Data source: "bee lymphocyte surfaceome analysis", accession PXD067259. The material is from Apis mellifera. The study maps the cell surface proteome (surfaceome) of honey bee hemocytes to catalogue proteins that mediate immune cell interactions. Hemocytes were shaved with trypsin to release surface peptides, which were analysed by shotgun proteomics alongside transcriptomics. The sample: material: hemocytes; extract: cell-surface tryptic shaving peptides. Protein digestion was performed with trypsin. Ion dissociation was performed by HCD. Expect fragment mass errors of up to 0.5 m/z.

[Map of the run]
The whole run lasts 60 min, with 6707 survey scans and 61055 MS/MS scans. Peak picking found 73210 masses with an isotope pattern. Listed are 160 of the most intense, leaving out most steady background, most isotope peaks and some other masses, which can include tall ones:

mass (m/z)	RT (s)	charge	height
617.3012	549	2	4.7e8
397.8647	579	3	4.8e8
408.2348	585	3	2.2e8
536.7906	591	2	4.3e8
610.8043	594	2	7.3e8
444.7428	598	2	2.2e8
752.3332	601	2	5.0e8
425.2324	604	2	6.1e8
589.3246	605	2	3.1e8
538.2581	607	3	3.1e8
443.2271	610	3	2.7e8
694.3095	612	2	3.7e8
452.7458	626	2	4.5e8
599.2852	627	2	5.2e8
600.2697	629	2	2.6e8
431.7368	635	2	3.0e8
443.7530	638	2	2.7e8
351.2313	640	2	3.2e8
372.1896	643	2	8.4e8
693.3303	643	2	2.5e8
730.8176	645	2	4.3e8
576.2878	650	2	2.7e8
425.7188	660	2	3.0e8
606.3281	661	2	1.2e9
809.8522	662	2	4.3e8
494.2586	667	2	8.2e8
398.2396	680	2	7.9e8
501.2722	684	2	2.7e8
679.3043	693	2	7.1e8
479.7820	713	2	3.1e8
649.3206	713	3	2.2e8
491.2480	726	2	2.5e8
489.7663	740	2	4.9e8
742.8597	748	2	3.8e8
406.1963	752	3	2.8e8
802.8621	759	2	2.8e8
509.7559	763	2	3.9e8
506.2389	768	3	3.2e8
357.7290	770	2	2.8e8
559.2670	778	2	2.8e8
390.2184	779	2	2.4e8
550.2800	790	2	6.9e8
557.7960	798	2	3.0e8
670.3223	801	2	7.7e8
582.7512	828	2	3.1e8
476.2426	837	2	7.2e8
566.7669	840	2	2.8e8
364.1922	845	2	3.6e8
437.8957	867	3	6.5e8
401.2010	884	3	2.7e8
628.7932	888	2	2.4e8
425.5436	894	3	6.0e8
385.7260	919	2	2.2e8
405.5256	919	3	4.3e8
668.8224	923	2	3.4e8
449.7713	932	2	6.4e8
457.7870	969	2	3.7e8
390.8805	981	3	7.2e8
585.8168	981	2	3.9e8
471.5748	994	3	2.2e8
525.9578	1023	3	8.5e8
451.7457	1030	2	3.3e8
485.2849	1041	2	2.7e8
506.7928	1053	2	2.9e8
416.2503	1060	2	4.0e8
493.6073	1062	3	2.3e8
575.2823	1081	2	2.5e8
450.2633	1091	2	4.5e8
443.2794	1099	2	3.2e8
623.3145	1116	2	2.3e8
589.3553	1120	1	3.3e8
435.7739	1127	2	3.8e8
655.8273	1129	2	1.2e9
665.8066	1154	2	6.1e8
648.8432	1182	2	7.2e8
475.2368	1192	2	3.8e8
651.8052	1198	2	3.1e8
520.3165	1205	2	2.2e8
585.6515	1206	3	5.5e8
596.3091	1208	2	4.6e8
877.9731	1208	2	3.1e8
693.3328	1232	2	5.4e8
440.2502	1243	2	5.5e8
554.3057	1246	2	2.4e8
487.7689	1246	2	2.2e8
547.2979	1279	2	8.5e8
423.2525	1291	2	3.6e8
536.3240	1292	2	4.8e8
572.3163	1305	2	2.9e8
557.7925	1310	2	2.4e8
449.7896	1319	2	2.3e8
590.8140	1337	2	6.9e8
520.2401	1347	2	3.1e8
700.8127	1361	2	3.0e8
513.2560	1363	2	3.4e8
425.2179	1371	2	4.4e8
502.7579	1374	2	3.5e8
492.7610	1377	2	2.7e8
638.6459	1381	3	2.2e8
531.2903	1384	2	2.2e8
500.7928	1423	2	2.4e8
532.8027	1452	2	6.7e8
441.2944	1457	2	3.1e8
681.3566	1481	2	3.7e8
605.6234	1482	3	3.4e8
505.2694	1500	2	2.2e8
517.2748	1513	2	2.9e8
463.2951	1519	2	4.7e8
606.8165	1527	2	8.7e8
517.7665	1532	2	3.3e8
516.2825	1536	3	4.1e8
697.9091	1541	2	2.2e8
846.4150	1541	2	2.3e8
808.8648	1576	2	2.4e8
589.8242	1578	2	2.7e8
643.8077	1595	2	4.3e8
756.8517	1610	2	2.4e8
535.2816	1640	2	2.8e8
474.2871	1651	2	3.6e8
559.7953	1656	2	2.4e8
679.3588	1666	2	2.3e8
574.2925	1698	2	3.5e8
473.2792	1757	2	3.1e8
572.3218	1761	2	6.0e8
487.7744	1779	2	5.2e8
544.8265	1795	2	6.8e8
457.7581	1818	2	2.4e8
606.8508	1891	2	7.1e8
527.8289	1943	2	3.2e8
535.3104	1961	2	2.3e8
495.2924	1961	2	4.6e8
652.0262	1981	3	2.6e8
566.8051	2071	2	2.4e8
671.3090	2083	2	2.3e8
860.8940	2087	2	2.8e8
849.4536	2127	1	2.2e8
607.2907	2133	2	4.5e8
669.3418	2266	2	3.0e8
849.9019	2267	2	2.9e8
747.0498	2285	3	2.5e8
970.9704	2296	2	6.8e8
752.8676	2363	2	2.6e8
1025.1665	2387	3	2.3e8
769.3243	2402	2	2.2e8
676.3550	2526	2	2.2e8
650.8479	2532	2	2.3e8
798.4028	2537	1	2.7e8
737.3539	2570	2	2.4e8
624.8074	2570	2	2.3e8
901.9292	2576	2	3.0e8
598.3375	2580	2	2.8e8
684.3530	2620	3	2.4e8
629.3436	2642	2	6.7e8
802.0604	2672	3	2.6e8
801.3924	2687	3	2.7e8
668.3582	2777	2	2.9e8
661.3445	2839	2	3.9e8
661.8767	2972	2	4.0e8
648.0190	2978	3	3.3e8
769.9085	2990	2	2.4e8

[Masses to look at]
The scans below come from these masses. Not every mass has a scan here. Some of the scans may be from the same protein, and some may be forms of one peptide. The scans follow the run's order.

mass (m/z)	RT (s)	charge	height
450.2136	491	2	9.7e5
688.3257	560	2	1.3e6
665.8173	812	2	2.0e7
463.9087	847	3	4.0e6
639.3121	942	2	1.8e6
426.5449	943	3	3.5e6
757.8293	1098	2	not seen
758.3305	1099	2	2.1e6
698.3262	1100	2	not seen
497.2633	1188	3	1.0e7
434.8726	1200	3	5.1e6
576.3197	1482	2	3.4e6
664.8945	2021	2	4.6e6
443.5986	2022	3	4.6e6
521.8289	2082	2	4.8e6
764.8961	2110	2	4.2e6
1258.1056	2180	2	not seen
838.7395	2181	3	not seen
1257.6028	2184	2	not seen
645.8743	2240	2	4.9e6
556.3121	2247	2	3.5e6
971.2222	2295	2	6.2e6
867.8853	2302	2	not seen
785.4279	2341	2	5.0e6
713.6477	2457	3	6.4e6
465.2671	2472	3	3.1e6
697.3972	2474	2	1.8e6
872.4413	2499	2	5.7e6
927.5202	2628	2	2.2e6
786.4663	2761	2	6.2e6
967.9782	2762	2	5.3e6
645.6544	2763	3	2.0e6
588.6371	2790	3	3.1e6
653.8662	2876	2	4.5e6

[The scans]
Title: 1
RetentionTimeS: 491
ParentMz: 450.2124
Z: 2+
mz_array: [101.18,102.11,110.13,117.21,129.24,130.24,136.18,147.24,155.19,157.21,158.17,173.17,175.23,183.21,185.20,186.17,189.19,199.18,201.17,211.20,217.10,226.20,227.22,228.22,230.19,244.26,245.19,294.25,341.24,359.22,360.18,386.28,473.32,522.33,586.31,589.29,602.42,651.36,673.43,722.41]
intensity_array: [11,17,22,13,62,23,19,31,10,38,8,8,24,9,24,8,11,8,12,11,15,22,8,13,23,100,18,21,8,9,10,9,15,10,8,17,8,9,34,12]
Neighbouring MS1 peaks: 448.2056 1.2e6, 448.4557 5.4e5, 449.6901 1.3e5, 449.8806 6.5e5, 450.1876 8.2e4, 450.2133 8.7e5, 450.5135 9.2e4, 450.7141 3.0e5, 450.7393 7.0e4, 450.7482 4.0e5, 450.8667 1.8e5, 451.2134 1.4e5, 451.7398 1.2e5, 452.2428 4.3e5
Candidates: {"LAEYEM[Oxidation]K": "75%", "another sequence or form": "25%"}
From: DNA sliding clamp PCNA (727275, A0A7M7G2W6), if the peptide is right
Fragment assignments: 129.24 y1-18, 136.18 imm. Y, 147.24 y1, 157.21 a2, 185.20 b2, 294.25 y2, 586.31 y4

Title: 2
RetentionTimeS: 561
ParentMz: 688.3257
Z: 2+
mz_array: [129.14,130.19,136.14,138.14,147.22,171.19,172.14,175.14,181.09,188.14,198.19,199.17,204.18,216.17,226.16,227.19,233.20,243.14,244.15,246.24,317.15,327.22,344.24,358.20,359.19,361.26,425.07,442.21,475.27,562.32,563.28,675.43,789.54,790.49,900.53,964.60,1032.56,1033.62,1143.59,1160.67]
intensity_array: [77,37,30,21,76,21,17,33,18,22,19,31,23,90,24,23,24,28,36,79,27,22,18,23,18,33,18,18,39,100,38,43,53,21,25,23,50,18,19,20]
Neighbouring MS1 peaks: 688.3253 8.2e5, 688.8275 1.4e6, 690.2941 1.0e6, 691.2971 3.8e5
Candidates: {"TNQDQNLSNDVK": "99%"}
From: Leucine-rich repeat-containing protein 15 isoform X1 (LOC100579015, A0A7M7GQU4)
Fragment assignments: 129.14 y1-18, 147.22 y1, 188.14 a2, 198.19 b2-18, 199.17 b2-17, 216.17 b2, 246.24 y2, 327.22 b3-17, 344.24 b3, 361.26 y3, 442.21 b4-17, 475.27 y4, 562.32 y5, 563.28 y5 13C, 675.43 y6, 789.54 y7, 790.49 y7 13C, 900.53 y8-17, 1032.56 y9, 1033.62 y9 13C, 1143.59 y10-17, 1160.67 y10

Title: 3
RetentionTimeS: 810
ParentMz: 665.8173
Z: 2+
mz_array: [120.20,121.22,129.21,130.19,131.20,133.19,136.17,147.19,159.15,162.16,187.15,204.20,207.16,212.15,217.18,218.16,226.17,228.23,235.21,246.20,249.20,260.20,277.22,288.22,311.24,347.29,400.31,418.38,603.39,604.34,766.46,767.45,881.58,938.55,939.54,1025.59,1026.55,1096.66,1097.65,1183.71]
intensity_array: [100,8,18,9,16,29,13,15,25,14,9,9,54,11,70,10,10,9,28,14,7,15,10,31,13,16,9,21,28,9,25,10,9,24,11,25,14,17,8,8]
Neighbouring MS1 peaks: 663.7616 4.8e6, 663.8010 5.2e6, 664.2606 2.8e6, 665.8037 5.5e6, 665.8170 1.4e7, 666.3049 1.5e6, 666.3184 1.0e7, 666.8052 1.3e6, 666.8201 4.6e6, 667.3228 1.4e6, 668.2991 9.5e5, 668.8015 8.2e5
Candidates: {"FSASGDYGQATVK": "99%"}
From: DNA sliding clamp PCNA (727275, A0A7M7G2W6)
Fragment assignments: 129.21 y1-18, 136.17 imm. Y, 147.19 y1, 207.16 a2, 217.18 b2-18, 228.23 y2-18, 235.21 b2, 246.20 y2, 288.22 b3-18, 347.29 y3, 400.31 y4-18, 418.38 y4, 603.39 y6, 604.34 y6 13C, 766.46 y7, 767.45 y7 13C, 881.58 y8, 938.55 y9, 939.54 y9 13C, 1025.59 y10, 1026.55 y10 13C, 1096.66 y11, 1097.65 y11 13C, 1183.71 y12

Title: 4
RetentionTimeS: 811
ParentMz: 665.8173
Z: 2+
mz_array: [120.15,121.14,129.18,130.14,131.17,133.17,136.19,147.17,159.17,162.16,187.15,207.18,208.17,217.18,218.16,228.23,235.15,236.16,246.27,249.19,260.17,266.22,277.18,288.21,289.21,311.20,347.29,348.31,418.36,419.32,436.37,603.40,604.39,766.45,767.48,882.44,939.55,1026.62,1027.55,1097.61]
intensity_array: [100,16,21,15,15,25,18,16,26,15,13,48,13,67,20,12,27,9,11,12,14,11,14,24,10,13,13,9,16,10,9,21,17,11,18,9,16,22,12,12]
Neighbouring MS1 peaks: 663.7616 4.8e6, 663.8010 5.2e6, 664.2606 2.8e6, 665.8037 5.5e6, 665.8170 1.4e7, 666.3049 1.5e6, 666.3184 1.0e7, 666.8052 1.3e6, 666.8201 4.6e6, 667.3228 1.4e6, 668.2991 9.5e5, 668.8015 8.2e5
Same precursor as scan 3 and at about the same time. Recurring here: scan 3's b2, y1, y2, y3, y4, y6 and y7.
Candidates: {"FSASGDYGQATVK": "99%"}
From: DNA sliding clamp PCNA (727275, A0A7M7G2W6)
Fragment assignments: 129.18 y1-18, 136.19 imm. Y, 147.17 y1, 207.18 a2, 217.18 b2-18, 228.23 y2-18, 235.15 b2, 246.27 y2, 288.21 b3-18, 347.29 y3, 418.36 y4, 603.40 y6, 766.45 y7, 767.48 b8-18

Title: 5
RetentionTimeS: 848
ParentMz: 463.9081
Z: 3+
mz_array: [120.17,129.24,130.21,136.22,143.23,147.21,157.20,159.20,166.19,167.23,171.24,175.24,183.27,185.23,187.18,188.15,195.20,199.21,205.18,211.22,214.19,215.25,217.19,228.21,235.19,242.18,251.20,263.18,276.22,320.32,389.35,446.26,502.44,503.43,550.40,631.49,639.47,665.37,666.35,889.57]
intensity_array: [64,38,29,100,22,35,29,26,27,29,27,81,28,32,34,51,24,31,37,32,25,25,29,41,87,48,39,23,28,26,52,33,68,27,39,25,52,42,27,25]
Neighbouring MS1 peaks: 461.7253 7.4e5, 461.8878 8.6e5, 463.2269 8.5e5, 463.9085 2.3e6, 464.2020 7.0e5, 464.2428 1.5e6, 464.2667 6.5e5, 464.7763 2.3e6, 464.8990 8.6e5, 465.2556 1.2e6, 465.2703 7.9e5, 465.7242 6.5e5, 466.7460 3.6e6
Candidates: {"VQSGESYHLITR": "99%"}
From: ATP-dependent RNA helicase DHX30 (LOC726077, A0A7M7MP63)
Fragment assignments: 136.22 imm. Y, 157.20 y1-18, 175.24 y1, 195.20 y3^2, 211.22 b2-17, 228.21 b2, 276.22 y2, 320.32 y5^2, 389.35 y3, 502.44 y4, 503.43 y4 13C, 639.47 y5, 889.57 y7

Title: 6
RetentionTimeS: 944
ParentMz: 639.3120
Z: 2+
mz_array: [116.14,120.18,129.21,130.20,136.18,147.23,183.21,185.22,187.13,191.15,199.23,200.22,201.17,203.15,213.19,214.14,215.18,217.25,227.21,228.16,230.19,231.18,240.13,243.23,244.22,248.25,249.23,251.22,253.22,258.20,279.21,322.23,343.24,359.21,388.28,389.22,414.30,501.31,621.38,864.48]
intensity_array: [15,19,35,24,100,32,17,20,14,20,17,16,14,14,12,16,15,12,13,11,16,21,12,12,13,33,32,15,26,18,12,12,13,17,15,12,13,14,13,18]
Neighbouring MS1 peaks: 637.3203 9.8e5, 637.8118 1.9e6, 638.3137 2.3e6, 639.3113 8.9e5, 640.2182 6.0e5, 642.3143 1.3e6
Candidates: {"YLHDMLQETK": "90%"}
From: ATP-dependent RNA helicase DHX30 (LOC726077, A0A7M7MP63)
Fragment assignments: 129.21 y1-18, 147.23 y1, 230.19 y2-18, 231.18 y2-17, 248.25 y2, 359.21 y3-18, 414.30 b3, 501.31 a4 or y8^2, 864.48 y7

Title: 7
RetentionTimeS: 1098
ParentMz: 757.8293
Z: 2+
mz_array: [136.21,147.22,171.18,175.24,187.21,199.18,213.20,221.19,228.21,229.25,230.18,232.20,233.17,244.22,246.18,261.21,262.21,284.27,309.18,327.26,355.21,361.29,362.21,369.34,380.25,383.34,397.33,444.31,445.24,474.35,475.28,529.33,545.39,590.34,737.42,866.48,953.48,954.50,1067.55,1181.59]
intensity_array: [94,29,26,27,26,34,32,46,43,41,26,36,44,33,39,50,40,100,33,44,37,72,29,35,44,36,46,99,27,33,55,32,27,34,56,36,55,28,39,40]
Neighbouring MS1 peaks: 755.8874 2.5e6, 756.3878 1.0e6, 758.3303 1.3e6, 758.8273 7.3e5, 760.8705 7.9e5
Candidates: {"YGLNNSEFDNEGR": "99%"}
From: exodeoxyribonuclease III (551153, A0A7M7LMZ7)
Fragment assignments: 175.24 y1, 221.19 b2, 232.20 y2, 361.29 y3, 369.34 y6^2, 475.28 y4, 545.39 b5-17, 590.34 y5, 737.42 y6, 866.48 y7, 953.48 y8, 954.50 y8 13C, 1067.55 y9, 1181.59 y10

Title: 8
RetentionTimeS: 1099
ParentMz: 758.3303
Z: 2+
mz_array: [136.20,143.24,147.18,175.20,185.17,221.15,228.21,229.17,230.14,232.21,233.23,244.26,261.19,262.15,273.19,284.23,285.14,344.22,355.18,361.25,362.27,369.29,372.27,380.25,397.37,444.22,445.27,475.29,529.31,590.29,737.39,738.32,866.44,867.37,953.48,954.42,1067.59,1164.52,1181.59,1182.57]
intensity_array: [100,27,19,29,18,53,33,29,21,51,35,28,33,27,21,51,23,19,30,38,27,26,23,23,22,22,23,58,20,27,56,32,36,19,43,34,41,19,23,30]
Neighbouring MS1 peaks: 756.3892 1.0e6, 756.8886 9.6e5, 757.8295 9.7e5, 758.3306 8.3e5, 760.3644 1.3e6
Candidates: {"YGLNNSEFDNEGR as its M+1 isotope": "99%"}
From: exodeoxyribonuclease III (551153, A0A7M7LMZ7)
Fragment assignments: 175.20 y1, 221.15 b2, 232.21 y2, 344.22 y3-17, 361.25 y3, 369.29 y6^2, 475.29 y4, 590.29 y5, 737.39 y6, 738.32 y6 13C, 866.44 y7, 867.37 y7 13C, 953.48 y8, 1067.59 y9, 1164.52 y10-17, 1181.59 y10

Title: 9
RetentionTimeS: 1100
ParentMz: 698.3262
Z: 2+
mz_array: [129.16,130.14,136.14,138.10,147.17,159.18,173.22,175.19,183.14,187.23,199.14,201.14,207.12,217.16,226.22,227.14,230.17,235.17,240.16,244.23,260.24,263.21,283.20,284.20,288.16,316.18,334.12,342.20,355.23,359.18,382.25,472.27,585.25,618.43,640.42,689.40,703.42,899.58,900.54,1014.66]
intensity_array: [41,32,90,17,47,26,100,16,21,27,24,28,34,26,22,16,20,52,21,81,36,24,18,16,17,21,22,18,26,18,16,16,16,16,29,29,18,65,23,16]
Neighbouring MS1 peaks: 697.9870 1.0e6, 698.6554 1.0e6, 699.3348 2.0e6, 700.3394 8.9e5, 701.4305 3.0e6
Candidates: {"YAM[Oxidation]DPIAQDDIK": "99%"}
From: Nuclear pore complex protein Nup54 isoform X1 (410972, A0A7M7GJW5)
Fragment assignments: 129.16 y1-18, 147.17 y1, 207.12 a2, 217.16 b2-18, 235.17 b2, 260.24 y2, 382.25 b3, 472.27 y4-18, 618.43 y5, 899.58 y8, 900.54 y8 13C, 1014.66 y9

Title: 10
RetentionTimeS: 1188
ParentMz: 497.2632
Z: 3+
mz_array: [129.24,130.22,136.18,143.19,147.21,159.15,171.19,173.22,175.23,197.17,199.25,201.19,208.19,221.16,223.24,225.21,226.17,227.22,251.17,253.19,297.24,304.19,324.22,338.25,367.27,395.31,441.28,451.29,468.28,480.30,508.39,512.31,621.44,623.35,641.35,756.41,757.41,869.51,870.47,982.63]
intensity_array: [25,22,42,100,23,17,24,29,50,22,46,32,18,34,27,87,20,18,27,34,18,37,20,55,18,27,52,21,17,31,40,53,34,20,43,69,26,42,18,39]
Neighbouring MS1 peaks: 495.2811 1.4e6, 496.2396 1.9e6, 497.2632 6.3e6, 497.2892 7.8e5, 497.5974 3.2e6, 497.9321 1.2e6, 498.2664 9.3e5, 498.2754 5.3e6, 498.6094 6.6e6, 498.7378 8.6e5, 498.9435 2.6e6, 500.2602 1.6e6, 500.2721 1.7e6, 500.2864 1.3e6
Candidates: {"GISHIIIDEAHER": "99%"}
From: ATP-dependent RNA helicase DHX30 (LOC726077, A0A7M7MP63)
Fragment assignments: 143.19 a2, 171.19 b2, 175.23 y1, 221.16 y3^2, 253.19 y6^3, 304.19 y2, 367.27 a4, 395.31 b4, 441.28 y3, 508.39 b5, 512.31 y4, 621.44 b6, 623.35 y5-18, 641.35 y5, 756.41 y6, 757.41 y6 13C, 869.51 y7, 870.47 y7 13C, 982.63 y8

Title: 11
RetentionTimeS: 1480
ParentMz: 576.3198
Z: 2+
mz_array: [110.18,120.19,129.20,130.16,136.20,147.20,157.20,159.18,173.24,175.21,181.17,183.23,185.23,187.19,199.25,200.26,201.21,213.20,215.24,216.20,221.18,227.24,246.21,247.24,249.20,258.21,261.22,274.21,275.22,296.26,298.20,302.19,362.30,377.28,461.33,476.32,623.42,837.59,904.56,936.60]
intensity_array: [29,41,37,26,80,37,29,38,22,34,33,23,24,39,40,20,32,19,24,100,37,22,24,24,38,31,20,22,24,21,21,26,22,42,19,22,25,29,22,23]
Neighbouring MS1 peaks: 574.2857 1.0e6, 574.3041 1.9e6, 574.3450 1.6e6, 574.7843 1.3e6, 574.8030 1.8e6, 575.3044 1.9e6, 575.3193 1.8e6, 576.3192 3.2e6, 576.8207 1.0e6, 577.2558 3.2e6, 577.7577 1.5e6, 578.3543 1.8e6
Candidates: {"SQVTIFVTEK": "95%"}
From: Nuclear pore complex protein Nup54 isoform X1 (410972, A0A7M7GJW5)
Fragment assignments: 120.19 imm. F, 129.20 y1-18, 147.20 y1, 216.20 b2, 258.21 y2-18, 298.20 b3-17, 377.28 y3, 476.32 y4, 623.42 y5, 837.59 y7, 936.60 y8

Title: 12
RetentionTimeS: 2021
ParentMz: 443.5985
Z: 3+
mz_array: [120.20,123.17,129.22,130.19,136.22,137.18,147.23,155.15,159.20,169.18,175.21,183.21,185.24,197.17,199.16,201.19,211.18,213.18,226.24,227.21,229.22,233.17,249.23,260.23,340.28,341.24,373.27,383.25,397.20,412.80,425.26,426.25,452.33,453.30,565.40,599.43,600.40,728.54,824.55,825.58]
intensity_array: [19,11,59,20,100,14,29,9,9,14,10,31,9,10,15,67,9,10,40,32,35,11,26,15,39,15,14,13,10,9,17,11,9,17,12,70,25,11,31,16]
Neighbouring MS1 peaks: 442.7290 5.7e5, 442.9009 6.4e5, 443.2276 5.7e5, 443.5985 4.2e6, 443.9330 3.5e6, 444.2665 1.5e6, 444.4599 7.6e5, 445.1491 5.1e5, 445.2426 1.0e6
Candidates: {"LDLYPKPEILK": "99%"}
From: ATP-dependent RNA helicase DHX30 (LOC726077, A0A7M7MP63)
Fragment assignments: 129.22 y1-18, 136.22 imm. Y, 147.23 y1, 201.19 a2, 211.18 b2-18, 229.22 b2, 260.23 y2, 373.27 y3, 412.80 y7^2, 599.43 y5, 600.40 y5 13C, 824.55 y7, 825.58 y7 13C

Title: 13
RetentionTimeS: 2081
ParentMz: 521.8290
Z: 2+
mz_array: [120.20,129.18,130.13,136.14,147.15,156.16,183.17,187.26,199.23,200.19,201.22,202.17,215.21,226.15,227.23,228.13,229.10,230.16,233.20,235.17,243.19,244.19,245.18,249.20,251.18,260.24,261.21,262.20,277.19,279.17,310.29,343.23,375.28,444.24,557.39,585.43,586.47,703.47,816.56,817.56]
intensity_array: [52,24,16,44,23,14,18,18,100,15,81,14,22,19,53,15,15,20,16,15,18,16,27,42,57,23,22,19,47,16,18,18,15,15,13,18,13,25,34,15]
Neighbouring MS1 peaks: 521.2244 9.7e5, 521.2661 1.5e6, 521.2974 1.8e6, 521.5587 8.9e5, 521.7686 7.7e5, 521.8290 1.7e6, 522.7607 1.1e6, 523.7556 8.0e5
Candidates: {"IIITINDIK": "90%"}
From: ATP-dependent RNA helicase DHX30 (LOC726077, A0A7M7MP63)
Fragment assignments: 129.18 y1-18, 147.15 y1, 199.23 a2, 227.23 b2, 243.19 y2-17, 245.18 y4^2, 260.24 y2, 375.28 y3, 703.47 y6, 816.56 y7, 817.56 y7 13C

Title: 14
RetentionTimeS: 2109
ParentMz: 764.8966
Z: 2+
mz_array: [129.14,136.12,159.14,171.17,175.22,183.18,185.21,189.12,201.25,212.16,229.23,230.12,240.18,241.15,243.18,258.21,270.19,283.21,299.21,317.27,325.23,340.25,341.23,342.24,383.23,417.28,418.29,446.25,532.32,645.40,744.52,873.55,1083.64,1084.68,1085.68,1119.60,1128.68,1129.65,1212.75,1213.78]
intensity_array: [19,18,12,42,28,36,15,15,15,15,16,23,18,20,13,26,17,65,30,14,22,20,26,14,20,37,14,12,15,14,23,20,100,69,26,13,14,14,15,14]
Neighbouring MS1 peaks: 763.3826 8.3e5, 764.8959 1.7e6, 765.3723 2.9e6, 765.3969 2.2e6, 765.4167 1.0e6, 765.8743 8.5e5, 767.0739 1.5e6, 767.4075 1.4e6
Candidates: {"STQEPIEVIDLER": "99%"}
From: Sentrin-specific protease 1 (413926, A0A7M7LN66)
Fragment assignments: 171.17 b2-18, 175.22 y1, 189.12 b2, 299.21 b3-18, 317.27 b3, 417.28 y3, 446.25 b4, 532.32 y4, 645.40 y5, 744.52 y6, 873.55 y7, 1083.64 y9, 1084.68 y9 13C, 1212.75 y10, 1213.78 y10 13C

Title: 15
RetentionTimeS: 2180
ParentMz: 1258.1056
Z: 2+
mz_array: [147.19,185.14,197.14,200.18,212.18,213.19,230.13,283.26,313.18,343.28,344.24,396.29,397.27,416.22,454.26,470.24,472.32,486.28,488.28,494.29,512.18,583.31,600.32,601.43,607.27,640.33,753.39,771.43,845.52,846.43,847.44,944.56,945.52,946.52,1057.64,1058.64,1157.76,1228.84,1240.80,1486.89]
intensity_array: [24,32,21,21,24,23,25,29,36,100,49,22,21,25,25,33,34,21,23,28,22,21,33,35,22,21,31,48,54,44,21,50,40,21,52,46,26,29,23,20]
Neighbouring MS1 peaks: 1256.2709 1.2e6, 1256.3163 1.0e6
Candidates: {"LAQTADADNEEEAVIVNMQ[Deamidated]EPVK": "40%", "LAQTADADNEEEAVIVNMQEPVK as its M+1 isotope": "40%", "LAQTADADNEEEAVIVN[Deamidated]MQEPVK": "10%"}
A deamidated peptide is hard to tell from a heavier isotope of the unmodified one.
From: DNA sliding clamp PCNA (727275, A0A7M7G2W6)
Fragment assignments, assuming the first: 147.19 y1, 185.14 b2, 313.18 b3, 343.28 y3, 396.29 b4-18, 454.26 y4-18, 472.32 y4, 583.31 b6-17 or y5-18, 600.32 b6, 601.43 y5, 945.52 y8, 946.52 y8 13C, 1058.64 y9, 1157.76 y10, 1228.84 y11, 1486.89 y13

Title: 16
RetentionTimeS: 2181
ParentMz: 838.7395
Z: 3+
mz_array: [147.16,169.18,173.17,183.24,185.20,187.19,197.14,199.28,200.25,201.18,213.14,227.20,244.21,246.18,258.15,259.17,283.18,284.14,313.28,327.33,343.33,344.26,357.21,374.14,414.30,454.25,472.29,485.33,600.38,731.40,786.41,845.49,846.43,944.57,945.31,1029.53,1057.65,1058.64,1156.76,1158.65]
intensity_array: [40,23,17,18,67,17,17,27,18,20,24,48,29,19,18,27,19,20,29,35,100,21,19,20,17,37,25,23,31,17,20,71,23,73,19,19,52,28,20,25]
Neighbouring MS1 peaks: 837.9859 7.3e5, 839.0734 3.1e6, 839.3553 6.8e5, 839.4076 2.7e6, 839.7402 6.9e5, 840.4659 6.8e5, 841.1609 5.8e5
Candidates: {"LAQTADADNEEEAVIVNMQEPVK": "99%"}
From: DNA sliding clamp PCNA (727275, A0A7M7G2W6)
Fragment assignments: 147.16 y1, 185.20 b2, 246.18 y2, 313.28 b3, 343.33 y3, 414.30 b4, 472.29 y4, 485.33 b5, 600.38 y5 or b6, 731.40 y6, 786.41 b8, 845.49 y7, 846.43 y7 13C, 944.57 y8, 1029.53 b10, 1057.65 y9, 1058.64 y9 13C, 1156.76 y10, 1158.65 b11

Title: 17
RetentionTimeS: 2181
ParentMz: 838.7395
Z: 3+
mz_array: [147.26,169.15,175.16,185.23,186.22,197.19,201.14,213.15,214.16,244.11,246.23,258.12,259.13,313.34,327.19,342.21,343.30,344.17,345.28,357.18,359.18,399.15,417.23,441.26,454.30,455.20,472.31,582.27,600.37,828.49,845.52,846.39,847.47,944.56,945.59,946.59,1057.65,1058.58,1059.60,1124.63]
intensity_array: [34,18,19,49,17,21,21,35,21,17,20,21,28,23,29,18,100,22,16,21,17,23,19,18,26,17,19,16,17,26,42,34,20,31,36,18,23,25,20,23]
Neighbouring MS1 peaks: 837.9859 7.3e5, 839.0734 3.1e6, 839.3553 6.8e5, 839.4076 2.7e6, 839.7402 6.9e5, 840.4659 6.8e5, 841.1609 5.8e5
Same precursor as scan 16 and at about the same time. The peaks in common include that scan's b3, y1, y2, y3, y4, y7, y8 and y9.
Candidates: {"LAQTADADNEEEAVIVNMQEPVK": "90%"}
From: DNA sliding clamp PCNA (727275, A0A7M7G2W6)
Fragment assignments: 147.26 y1, 185.23 b2, 246.23 y2, 313.34 b3, 343.30 y3, 454.30 y4-18, 472.31 y4, 600.37 y5 or b6, 828.49 y7-17, 845.52 y7, 944.56 y8, 1057.65 y9

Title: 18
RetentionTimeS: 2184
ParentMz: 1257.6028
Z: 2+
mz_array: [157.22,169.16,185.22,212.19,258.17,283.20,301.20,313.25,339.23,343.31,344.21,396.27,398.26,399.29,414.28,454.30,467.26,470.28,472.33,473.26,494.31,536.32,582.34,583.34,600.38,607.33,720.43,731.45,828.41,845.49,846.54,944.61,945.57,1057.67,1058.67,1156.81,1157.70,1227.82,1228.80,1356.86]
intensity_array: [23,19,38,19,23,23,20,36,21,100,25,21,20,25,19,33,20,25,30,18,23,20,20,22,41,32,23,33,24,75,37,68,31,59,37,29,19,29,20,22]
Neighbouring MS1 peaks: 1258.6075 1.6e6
Same neutral mass as scan 16, at another charge and at about the same time. Shared peaks include scan 16's b4, y3, y4, y6, y7, y8, y9 and y10.
Candidates: {"LAQTADADNEEEAVIVNMQEPVK": "99%"}
From: DNA sliding clamp PCNA (727275, A0A7M7G2W6)
Fragment assignments: 157.22 a2, 185.22 b2, 313.25 b3, 343.31 y3, 396.27 b4-18, 414.28 b4, 454.30 y4-18, 467.26 b5-18, 472.33 y4, 582.34 b6-18, 583.34 b6-17 or y5-17, 600.38 y5 or b6, 731.45 y6, 828.41 y7-17, 845.49 y7, 846.54 y7 13C, 944.61 y8, 945.57 y8 13C, 1057.67 y9, 1058.67 y9 13C, 1156.81 y10, 1157.70 y10 13C, 1227.82 y11, 1228.80 y11 13C, 1356.86 y12

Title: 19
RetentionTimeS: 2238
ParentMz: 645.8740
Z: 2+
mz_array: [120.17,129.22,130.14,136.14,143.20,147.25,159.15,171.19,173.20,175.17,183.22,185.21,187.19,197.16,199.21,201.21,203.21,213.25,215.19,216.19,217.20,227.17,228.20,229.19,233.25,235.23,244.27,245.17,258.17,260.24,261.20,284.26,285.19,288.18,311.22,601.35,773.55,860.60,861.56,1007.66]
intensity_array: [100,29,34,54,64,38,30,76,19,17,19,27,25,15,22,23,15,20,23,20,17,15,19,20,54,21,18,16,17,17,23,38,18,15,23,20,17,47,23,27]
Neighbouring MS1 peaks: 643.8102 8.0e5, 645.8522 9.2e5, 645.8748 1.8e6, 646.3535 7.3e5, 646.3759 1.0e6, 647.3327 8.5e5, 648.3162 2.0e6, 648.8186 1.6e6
Candidates: {"AVLFSATNNLIK": "99%"}
From: ATP-dependent RNA helicase DHX30 (LOC726077, A0A7M7MP63)
Fragment assignments: 120.17 imm. F, 129.22 y1-18, 130.14 y1-17, 143.20 a2, 147.25 y1, 171.19 b2, 260.24 y2, 284.26 b3, 601.35 y5, 773.55 y7, 860.60 y8, 861.56 y8 13C, 1007.66 y9

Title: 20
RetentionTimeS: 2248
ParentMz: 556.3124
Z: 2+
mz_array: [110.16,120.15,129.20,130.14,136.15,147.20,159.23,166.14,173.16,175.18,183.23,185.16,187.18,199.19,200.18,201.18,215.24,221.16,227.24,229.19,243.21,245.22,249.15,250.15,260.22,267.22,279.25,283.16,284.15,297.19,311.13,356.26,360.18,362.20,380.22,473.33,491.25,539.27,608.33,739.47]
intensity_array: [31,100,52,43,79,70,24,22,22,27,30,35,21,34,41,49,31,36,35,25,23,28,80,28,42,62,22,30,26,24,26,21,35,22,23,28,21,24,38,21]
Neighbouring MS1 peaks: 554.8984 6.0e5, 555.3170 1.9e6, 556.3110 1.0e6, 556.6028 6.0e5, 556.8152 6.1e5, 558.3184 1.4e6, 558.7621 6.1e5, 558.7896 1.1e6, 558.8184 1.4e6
Candidates: {"EHLMDLILK": "99%"}
From: ATP-dependent RNA helicase DHX30 (LOC726077, A0A7M7MP63)
Fragment assignments: 110.16 imm. H, 129.20 y1-18, 147.20 y1, 243.21 y2-17, 249.15 b2-18, 260.22 y2, 267.22 b2, 356.26 y3-17, 362.20 b3-18, 380.22 b3, 608.33 b5-18, 739.47 b6

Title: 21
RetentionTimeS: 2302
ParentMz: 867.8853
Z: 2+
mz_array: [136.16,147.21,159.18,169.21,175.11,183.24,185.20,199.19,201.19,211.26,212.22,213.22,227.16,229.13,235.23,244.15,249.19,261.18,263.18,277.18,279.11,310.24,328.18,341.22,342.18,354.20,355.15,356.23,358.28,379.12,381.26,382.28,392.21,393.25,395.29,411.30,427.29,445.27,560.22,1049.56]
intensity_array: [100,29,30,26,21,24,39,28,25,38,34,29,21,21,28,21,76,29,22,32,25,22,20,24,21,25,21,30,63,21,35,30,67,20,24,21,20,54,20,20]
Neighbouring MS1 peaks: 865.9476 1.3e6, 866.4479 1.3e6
Candidates: {"IYDFFNDM[Oxidation]IDSPNK": "98%"}
From: ATP-dependent RNA helicase DHX30 (LOC726077, A0A7M7MP63)
Fragment assignments: 136.16 imm. Y, 147.21 y1, 244.15 y2-17, 249.19 a2, 261.18 y2, 277.18 b2, 341.22 y3-17, 358.28 y3, 392.21 b3, 393.25 b3 13C, 427.29 y4-18, 445.27 y4, 560.22 y5, 1049.56 y9

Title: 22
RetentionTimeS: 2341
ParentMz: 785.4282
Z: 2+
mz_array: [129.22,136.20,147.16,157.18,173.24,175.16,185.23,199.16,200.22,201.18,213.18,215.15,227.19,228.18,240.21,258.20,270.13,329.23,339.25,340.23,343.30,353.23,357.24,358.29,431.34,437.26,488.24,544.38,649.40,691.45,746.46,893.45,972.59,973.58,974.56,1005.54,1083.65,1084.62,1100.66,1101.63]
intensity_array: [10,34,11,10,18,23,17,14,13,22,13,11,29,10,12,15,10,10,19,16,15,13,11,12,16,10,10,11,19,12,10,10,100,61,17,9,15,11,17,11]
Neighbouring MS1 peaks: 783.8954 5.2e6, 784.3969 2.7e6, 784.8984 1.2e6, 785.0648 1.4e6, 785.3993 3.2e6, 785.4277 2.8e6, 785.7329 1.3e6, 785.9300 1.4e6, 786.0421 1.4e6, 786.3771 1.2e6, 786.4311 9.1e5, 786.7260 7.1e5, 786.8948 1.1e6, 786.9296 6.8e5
Candidates: {"VGLSLQPEEEVLTR": "99%"}
From: Nuclear pore complex protein Nup54 isoform X1 (410972, A0A7M7GJW5)
Fragment assignments: 129.22 a2, 157.18 b2, 175.16 y1, 258.20 y2-18, 270.13 b3, 329.23 a4, 339.25 b4-18, 357.24 b4, 488.24 y4, 746.46 y6, 972.59 y8, 973.58 y8 13C, 1083.65 y9-17, 1084.62 y9-17 13C, 1100.66 y9, 1101.63 y9 13C

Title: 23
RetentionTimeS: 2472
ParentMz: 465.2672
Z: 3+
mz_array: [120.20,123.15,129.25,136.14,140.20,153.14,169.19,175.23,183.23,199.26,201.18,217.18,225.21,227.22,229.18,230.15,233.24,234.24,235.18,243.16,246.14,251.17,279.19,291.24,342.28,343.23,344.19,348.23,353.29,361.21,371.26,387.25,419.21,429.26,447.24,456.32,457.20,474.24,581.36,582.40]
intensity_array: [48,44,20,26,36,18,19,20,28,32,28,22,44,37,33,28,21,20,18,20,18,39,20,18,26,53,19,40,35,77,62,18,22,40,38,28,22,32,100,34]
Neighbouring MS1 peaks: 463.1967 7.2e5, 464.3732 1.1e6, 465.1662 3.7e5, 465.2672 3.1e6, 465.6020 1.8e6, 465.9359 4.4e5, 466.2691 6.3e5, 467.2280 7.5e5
Candidates: {"MNDLLILPLHSK": "99%"}
From: ATP-dependent RNA helicase DHX30 (LOC726077, A0A7M7MP63)
Fragment assignments: 217.18 y2-17, 246.14 b2, 291.24 y5^2, 361.21 b3, 371.26 y3, 474.24 b4, 581.36 y5, 582.40 y5 13C

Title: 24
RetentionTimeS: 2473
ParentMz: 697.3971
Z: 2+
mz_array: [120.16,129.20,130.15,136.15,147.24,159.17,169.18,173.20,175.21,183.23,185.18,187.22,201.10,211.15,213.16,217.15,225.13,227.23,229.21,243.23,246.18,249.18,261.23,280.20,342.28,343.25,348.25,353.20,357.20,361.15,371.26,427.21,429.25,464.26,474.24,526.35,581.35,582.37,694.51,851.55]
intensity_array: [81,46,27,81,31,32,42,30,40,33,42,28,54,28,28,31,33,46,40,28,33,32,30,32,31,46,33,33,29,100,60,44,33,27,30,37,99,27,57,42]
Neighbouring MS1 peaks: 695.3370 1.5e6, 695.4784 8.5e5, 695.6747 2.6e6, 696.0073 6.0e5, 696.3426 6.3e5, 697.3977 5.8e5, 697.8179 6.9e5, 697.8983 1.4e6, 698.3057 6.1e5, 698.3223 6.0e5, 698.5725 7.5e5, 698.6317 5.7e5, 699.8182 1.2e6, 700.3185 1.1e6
The same neutral mass as scan 23, at another charge and at about the same time. The peaks in common include scan 23's b2, b3, b4, y3 and y5.
Candidates: {"MNDLLILPLHSK": "99%"}
From: ATP-dependent RNA helicase DHX30 (LOC726077, A0A7M7MP63)
Fragment assignments: 129.20 y1-18, 147.24 y1, 246.18 b2, 361.15 b3, 371.26 y3, 474.24 b4, 581.35 y5, 582.37 y5 13C, 694.51 y6

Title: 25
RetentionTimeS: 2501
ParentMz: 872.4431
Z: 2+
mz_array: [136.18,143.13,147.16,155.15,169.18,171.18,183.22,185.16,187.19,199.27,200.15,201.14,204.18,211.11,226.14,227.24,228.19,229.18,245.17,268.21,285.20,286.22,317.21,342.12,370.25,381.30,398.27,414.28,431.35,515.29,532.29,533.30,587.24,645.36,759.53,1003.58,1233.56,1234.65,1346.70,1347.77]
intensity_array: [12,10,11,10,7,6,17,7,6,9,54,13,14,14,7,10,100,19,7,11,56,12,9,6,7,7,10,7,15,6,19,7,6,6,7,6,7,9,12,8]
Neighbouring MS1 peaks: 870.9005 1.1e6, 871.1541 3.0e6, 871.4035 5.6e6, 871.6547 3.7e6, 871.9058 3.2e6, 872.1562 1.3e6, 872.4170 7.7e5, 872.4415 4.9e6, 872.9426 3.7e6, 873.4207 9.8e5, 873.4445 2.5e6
Candidates: {"NLGILDDDENLTNLGK": "99%"}
From: ATP-dependent RNA helicase DHX30 (LOC726077, A0A7M7MP63)
Fragment assignments: 147.16 y1, 187.19 y2-17, 200.15 a2, 204.18 y2, 211.11 b2-17, 228.19 b2, 268.21 b3-17, 285.20 b3, 317.21 y3, 370.25 a4, 381.30 b4-17, 398.27 b4, 414.28 y4-17, 431.35 y4, 515.29 y5-17, 532.29 y5, 533.30 y5 13C, 645.36 y6, 759.53 y7, 1003.58 y9, 1233.56 y11, 1346.70 y12, 1347.77 y12 13C

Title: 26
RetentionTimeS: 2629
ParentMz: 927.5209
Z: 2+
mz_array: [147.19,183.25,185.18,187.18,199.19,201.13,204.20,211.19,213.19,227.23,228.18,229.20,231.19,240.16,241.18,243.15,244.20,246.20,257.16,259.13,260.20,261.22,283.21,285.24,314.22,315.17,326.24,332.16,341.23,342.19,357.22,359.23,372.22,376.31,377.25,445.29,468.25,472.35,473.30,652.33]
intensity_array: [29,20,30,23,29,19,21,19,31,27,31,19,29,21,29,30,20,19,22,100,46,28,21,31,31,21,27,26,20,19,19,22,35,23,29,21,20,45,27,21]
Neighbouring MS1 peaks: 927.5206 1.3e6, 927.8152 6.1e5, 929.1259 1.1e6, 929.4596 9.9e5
Candidates: {"EEILNSLQNNQVLVIK": "90%"}
From: ATP-dependent RNA helicase DHX30 (LOC726077, A0A7M7MP63)
Fragment assignments: 147.19 y1, 231.19 a2, 241.18 b2-18, 243.15 y2-17, 259.13 b2, 341.23 y3-18, 359.23 y3, 372.22 b3, 472.35 y4

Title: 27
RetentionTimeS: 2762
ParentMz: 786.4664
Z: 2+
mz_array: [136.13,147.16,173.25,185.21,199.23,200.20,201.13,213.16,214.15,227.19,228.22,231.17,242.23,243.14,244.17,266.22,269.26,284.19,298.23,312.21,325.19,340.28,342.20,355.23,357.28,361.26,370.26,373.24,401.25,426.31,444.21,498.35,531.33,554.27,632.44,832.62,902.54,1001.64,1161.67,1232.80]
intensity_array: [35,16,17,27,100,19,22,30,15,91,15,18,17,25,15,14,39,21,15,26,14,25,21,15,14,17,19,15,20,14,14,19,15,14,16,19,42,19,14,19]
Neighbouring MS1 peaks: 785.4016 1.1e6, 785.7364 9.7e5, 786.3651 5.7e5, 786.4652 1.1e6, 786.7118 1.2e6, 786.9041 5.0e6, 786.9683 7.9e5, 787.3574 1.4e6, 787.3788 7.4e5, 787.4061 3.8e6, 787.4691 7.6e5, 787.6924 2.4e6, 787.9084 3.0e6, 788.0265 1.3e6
Candidates: {"IILATDIAETGITIK": "99%"}
From: ATP-dependent RNA helicase DHX30 (LOC726077, A0A7M7MP63)
Fragment assignments: 147.16 y1, 199.23 a2, 227.19 b2, 242.23 y2-18, 243.14 y2-17, 312.21 a3, 340.28 b3, 361.26 y3, 531.33 y5, 632.44 y6, 832.62 y8, 1161.67 y11, 1232.80 y12

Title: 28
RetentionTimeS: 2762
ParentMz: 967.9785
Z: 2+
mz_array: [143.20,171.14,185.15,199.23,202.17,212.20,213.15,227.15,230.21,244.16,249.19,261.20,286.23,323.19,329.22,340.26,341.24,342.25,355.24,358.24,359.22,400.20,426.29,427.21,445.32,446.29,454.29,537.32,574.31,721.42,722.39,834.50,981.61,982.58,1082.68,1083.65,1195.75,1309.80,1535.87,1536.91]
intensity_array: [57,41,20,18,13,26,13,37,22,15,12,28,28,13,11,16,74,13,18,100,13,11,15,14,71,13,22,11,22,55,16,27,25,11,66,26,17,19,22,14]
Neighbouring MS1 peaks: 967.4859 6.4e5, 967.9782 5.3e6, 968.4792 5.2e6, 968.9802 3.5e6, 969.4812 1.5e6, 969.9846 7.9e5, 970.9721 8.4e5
Candidates: {"AVDNPENITFIFESPNK": "99%"}
From: DNA sliding clamp PCNA (727275, A0A7M7G2W6)
Fragment assignments: 143.20 a2, 171.14 b2, 244.16 y2-17, 261.20 y2, 286.23 b3, 340.26 y3-18, 341.24 y3-17, 358.24 y3, 359.22 y3 13C, 400.20 b4, 445.32 y4, 446.29 y4 13C, 574.31 y5, 721.42 y6, 834.50 y7, 981.61 y8, 982.58 y8 13C, 1082.68 y9, 1083.65 y9 13C, 1195.75 y10, 1309.80 y11, 1535.87 y13, 1536.91 y13 13C

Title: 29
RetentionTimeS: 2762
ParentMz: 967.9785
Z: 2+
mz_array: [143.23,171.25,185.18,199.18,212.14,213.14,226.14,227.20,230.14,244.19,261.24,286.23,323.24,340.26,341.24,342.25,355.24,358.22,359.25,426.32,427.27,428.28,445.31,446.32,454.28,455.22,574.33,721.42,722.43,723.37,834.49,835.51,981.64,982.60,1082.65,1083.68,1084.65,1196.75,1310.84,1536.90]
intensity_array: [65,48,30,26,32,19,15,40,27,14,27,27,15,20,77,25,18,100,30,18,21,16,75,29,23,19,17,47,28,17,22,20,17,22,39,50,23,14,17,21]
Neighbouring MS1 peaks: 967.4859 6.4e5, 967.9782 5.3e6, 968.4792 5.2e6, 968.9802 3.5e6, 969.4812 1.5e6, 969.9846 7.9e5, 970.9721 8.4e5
Same precursor as scan 28 and at about the same time. The peaks in common include that scan's y2, y3, y4, y5, y6, y7, y8 and y9.
Candidates: {"AVDNPENITFIFESPNK": "99%"}
From: DNA sliding clamp PCNA (727275, A0A7M7G2W6)
Fragment assignments: 143.23 a2, 171.25 b2, 244.19 y2-17, 261.24 y2, 286.23 b3, 340.26 y3-18, 341.24 y3-17, 358.22 y3, 359.25 y3 13C, 427.27 y4-18, 445.31 y4, 446.32 y4 13C, 574.33 y5, 721.42 y6, 834.49 y7, 981.64 y8, 1082.65 y9, 1196.75 b11-18

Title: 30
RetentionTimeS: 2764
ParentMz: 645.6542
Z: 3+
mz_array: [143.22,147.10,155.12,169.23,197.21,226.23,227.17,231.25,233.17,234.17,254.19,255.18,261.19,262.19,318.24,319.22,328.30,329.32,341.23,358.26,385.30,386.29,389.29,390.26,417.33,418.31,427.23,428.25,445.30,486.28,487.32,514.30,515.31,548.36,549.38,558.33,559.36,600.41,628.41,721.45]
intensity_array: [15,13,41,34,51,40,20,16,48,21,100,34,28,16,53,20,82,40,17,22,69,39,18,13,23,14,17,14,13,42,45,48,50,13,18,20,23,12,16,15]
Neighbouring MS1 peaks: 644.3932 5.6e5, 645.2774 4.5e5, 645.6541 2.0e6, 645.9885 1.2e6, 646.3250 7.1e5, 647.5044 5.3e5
Same neutral mass as scan 28, at another charge and at about the same time. The peaks in common include that scan's y2, y3, y4 and y6.
Candidates: {"AVDNPENITFIFESPNK": "90%"}
From: DNA sliding clamp PCNA (727275, A0A7M7G2W6)
Fragment assignments: 147.10 y1, 261.19 y2, 341.23 y3-17, 358.26 y3, 427.23 b8^2 or y4-18, 445.30 y4, 721.45 y6

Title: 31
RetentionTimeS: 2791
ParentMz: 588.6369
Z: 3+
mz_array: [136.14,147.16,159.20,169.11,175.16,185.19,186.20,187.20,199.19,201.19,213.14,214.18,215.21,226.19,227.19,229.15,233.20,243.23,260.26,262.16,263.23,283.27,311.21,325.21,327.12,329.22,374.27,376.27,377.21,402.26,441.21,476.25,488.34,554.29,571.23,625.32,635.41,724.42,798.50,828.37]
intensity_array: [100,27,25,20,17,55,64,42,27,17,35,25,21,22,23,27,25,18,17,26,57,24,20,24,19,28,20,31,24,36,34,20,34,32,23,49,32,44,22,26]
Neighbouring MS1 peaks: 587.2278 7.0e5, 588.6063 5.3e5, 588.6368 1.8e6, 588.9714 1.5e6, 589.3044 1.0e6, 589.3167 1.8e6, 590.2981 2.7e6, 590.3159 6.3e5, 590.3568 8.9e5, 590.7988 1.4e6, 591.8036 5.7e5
Candidates: {"TSDHIAVLEYFNNLK": "99%"}
From: ATP-dependent RNA helicase DHX30 (LOC726077, A0A7M7MP63)
Fragment assignments: 136.14 imm. Y, 147.16 y1, 243.23 y2-17, 260.26 y2, 374.27 y3, 441.21 b4, 488.34 y4, 554.29 b5, 625.32 b6, 635.41 y5, 724.42 b7, 798.50 y6

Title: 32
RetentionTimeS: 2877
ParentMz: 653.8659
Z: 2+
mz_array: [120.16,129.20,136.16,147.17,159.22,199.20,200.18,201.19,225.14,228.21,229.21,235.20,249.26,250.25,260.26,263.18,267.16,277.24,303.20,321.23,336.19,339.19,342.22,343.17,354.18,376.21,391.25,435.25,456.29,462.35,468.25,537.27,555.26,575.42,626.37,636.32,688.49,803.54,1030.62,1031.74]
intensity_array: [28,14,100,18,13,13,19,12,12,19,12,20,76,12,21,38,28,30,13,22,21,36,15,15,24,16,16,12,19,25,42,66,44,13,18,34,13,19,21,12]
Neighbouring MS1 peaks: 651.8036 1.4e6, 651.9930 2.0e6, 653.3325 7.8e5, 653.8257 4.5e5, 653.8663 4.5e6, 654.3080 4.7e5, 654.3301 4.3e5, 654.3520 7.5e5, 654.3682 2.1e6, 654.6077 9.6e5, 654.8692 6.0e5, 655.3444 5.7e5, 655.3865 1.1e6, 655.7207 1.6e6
Candidates: {"YLNIDLISDLK": "99%"}
From: ATP-dependent RNA helicase DHX30 (LOC726077, A0A7M7MP63)
Fragment assignments: 129.20 y1-18, 147.17 y1, 249.26 a2, 260.26 y2, 277.24 b2, 391.25 b3, 462.35 y4, 575.42 y5, 688.49 y6, 803.54 y7, 1030.62 y9, 1031.74 y9 13C

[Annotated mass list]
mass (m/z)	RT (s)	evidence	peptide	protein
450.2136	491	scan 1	LAEYEM[Oxidation]K (uncertain)	DNA sliding clamp PCNA (A0A7M7G2W6), if the peptide is right
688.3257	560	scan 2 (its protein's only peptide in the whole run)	TNQDQNLSNDVK	Leucine-rich repeat-containing protein 15 isoform X1 (A0A7M7GQU4) (rests on one peptide)
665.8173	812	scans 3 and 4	FSASGDYGQATVK	DNA sliding clamp PCNA (A0A7M7G2W6)
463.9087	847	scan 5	VQSGESYHLITR	ATP-dependent RNA helicase DHX30 (A0A7M7MP63)
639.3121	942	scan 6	YLHDMLQETK	ATP-dependent RNA helicase DHX30 (A0A7M7MP63)
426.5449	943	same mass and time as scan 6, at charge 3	YLHDMLQETK	ATP-dependent RNA helicase DHX30 (A0A7M7MP63)
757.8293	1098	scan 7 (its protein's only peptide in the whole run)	YGLNNSEFDNEGR	exodeoxyribonuclease III (A0A7M7LMZ7) (rests on one peptide)
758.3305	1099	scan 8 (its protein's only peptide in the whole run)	YGLNNSEFDNEGR as its M+1 isotope	exodeoxyribonuclease III (A0A7M7LMZ7) (rests on one peptide)
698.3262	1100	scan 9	YAM[Oxidation]DPIAQDDIK	Nuclear pore complex protein Nup54 isoform X1 (A0A7M7GJW5)
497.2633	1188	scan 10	GISHIIIDEAHER	ATP-dependent RNA helicase DHX30 (A0A7M7MP63)
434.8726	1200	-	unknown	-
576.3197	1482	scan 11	SQVTIFVTEK	Nuclear pore complex protein Nup54 isoform X1 (A0A7M7GJW5)
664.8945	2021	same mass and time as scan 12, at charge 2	LDLYPKPEILK	ATP-dependent RNA helicase DHX30 (A0A7M7MP63)
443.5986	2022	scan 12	LDLYPKPEILK	ATP-dependent RNA helicase DHX30 (A0A7M7MP63)
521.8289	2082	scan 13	IIITINDIK	ATP-dependent RNA helicase DHX30 (A0A7M7MP63)
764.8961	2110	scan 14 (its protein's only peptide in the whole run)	STQEPIEVIDLER	Sentrin-specific protease 1 (A0A7M7LN66) (rests on one peptide)
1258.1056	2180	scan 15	LAQTADADNEEEAVIVNMQ[Deamidated]EPVK (uncertain)	DNA sliding clamp PCNA (A0A7M7G2W6)
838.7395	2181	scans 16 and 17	LAQTADADNEEEAVIVNMQEPVK	DNA sliding clamp PCNA (A0A7M7G2W6)
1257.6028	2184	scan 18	LAQTADADNEEEAVIVNMQEPVK	DNA sliding clamp PCNA (A0A7M7G2W6)
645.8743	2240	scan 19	AVLFSATNNLIK	ATP-dependent RNA helicase DHX30 (A0A7M7MP63)
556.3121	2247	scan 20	EHLMDLILK	ATP-dependent RNA helicase DHX30 (A0A7M7MP63)
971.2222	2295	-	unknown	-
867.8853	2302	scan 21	IYDFFNDM[Oxidation]IDSPNK	ATP-dependent RNA helicase DHX30 (A0A7M7MP63)
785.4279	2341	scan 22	VGLSLQPEEEVLTR	Nuclear pore complex protein Nup54 isoform X1 (A0A7M7GJW5)
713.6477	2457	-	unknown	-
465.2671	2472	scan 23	MNDLLILPLHSK	ATP-dependent RNA helicase DHX30 (A0A7M7MP63)
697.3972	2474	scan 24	MNDLLILPLHSK	ATP-dependent RNA helicase DHX30 (A0A7M7MP63)
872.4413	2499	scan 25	NLGILDDDENLTNLGK	ATP-dependent RNA helicase DHX30 (A0A7M7MP63)
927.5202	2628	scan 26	EEILNSLQNNQVLVIK	ATP-dependent RNA helicase DHX30 (A0A7M7MP63)
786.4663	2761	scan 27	IILATDIAETGITIK	ATP-dependent RNA helicase DHX30 (A0A7M7MP63)
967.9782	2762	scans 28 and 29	AVDNPENITFIFESPNK	DNA sliding clamp PCNA (A0A7M7G2W6)
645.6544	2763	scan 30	AVDNPENITFIFESPNK	DNA sliding clamp PCNA (A0A7M7G2W6)
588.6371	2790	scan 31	TSDHIAVLEYFNNLK	ATP-dependent RNA helicase DHX30 (A0A7M7MP63)
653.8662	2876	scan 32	YLNIDLISDLK	ATP-dependent RNA helicase DHX30 (A0A7M7MP63)

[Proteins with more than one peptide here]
- Scans 3, 4, 15, 16, 17, 18, 28, 29 and 30: 3 peptides of DNA sliding clamp PCNA (727275, A0A7M7G2W6). These scans cover residues 92-108 and 169-204 of its 261 residues. Scan 1 may belong here too.
- Scans 5, 6, 10, 12, 13, 19, 20, 21, 23, 24, 25, 26, 27, 31 and 32: 14 peptides of ATP-dependent RNA helicase DHX30 (LOC726077, A0A7M7MP63). These scans cover residues 110-120, 197-212, 306-318, 429-450, 471-485, 530-541, 547-557, 575-588, 600-615, 678-692, 755-766, 861-869 and 917-925 of its 947 residues.
- Scans 9, 11 and 22: 3 peptides of Nuclear pore complex protein Nup54 isoform X1 (410972, A0A7M7GJW5). These scans cover residues 356-365, 517-530 and 570-581 of its 622 residues.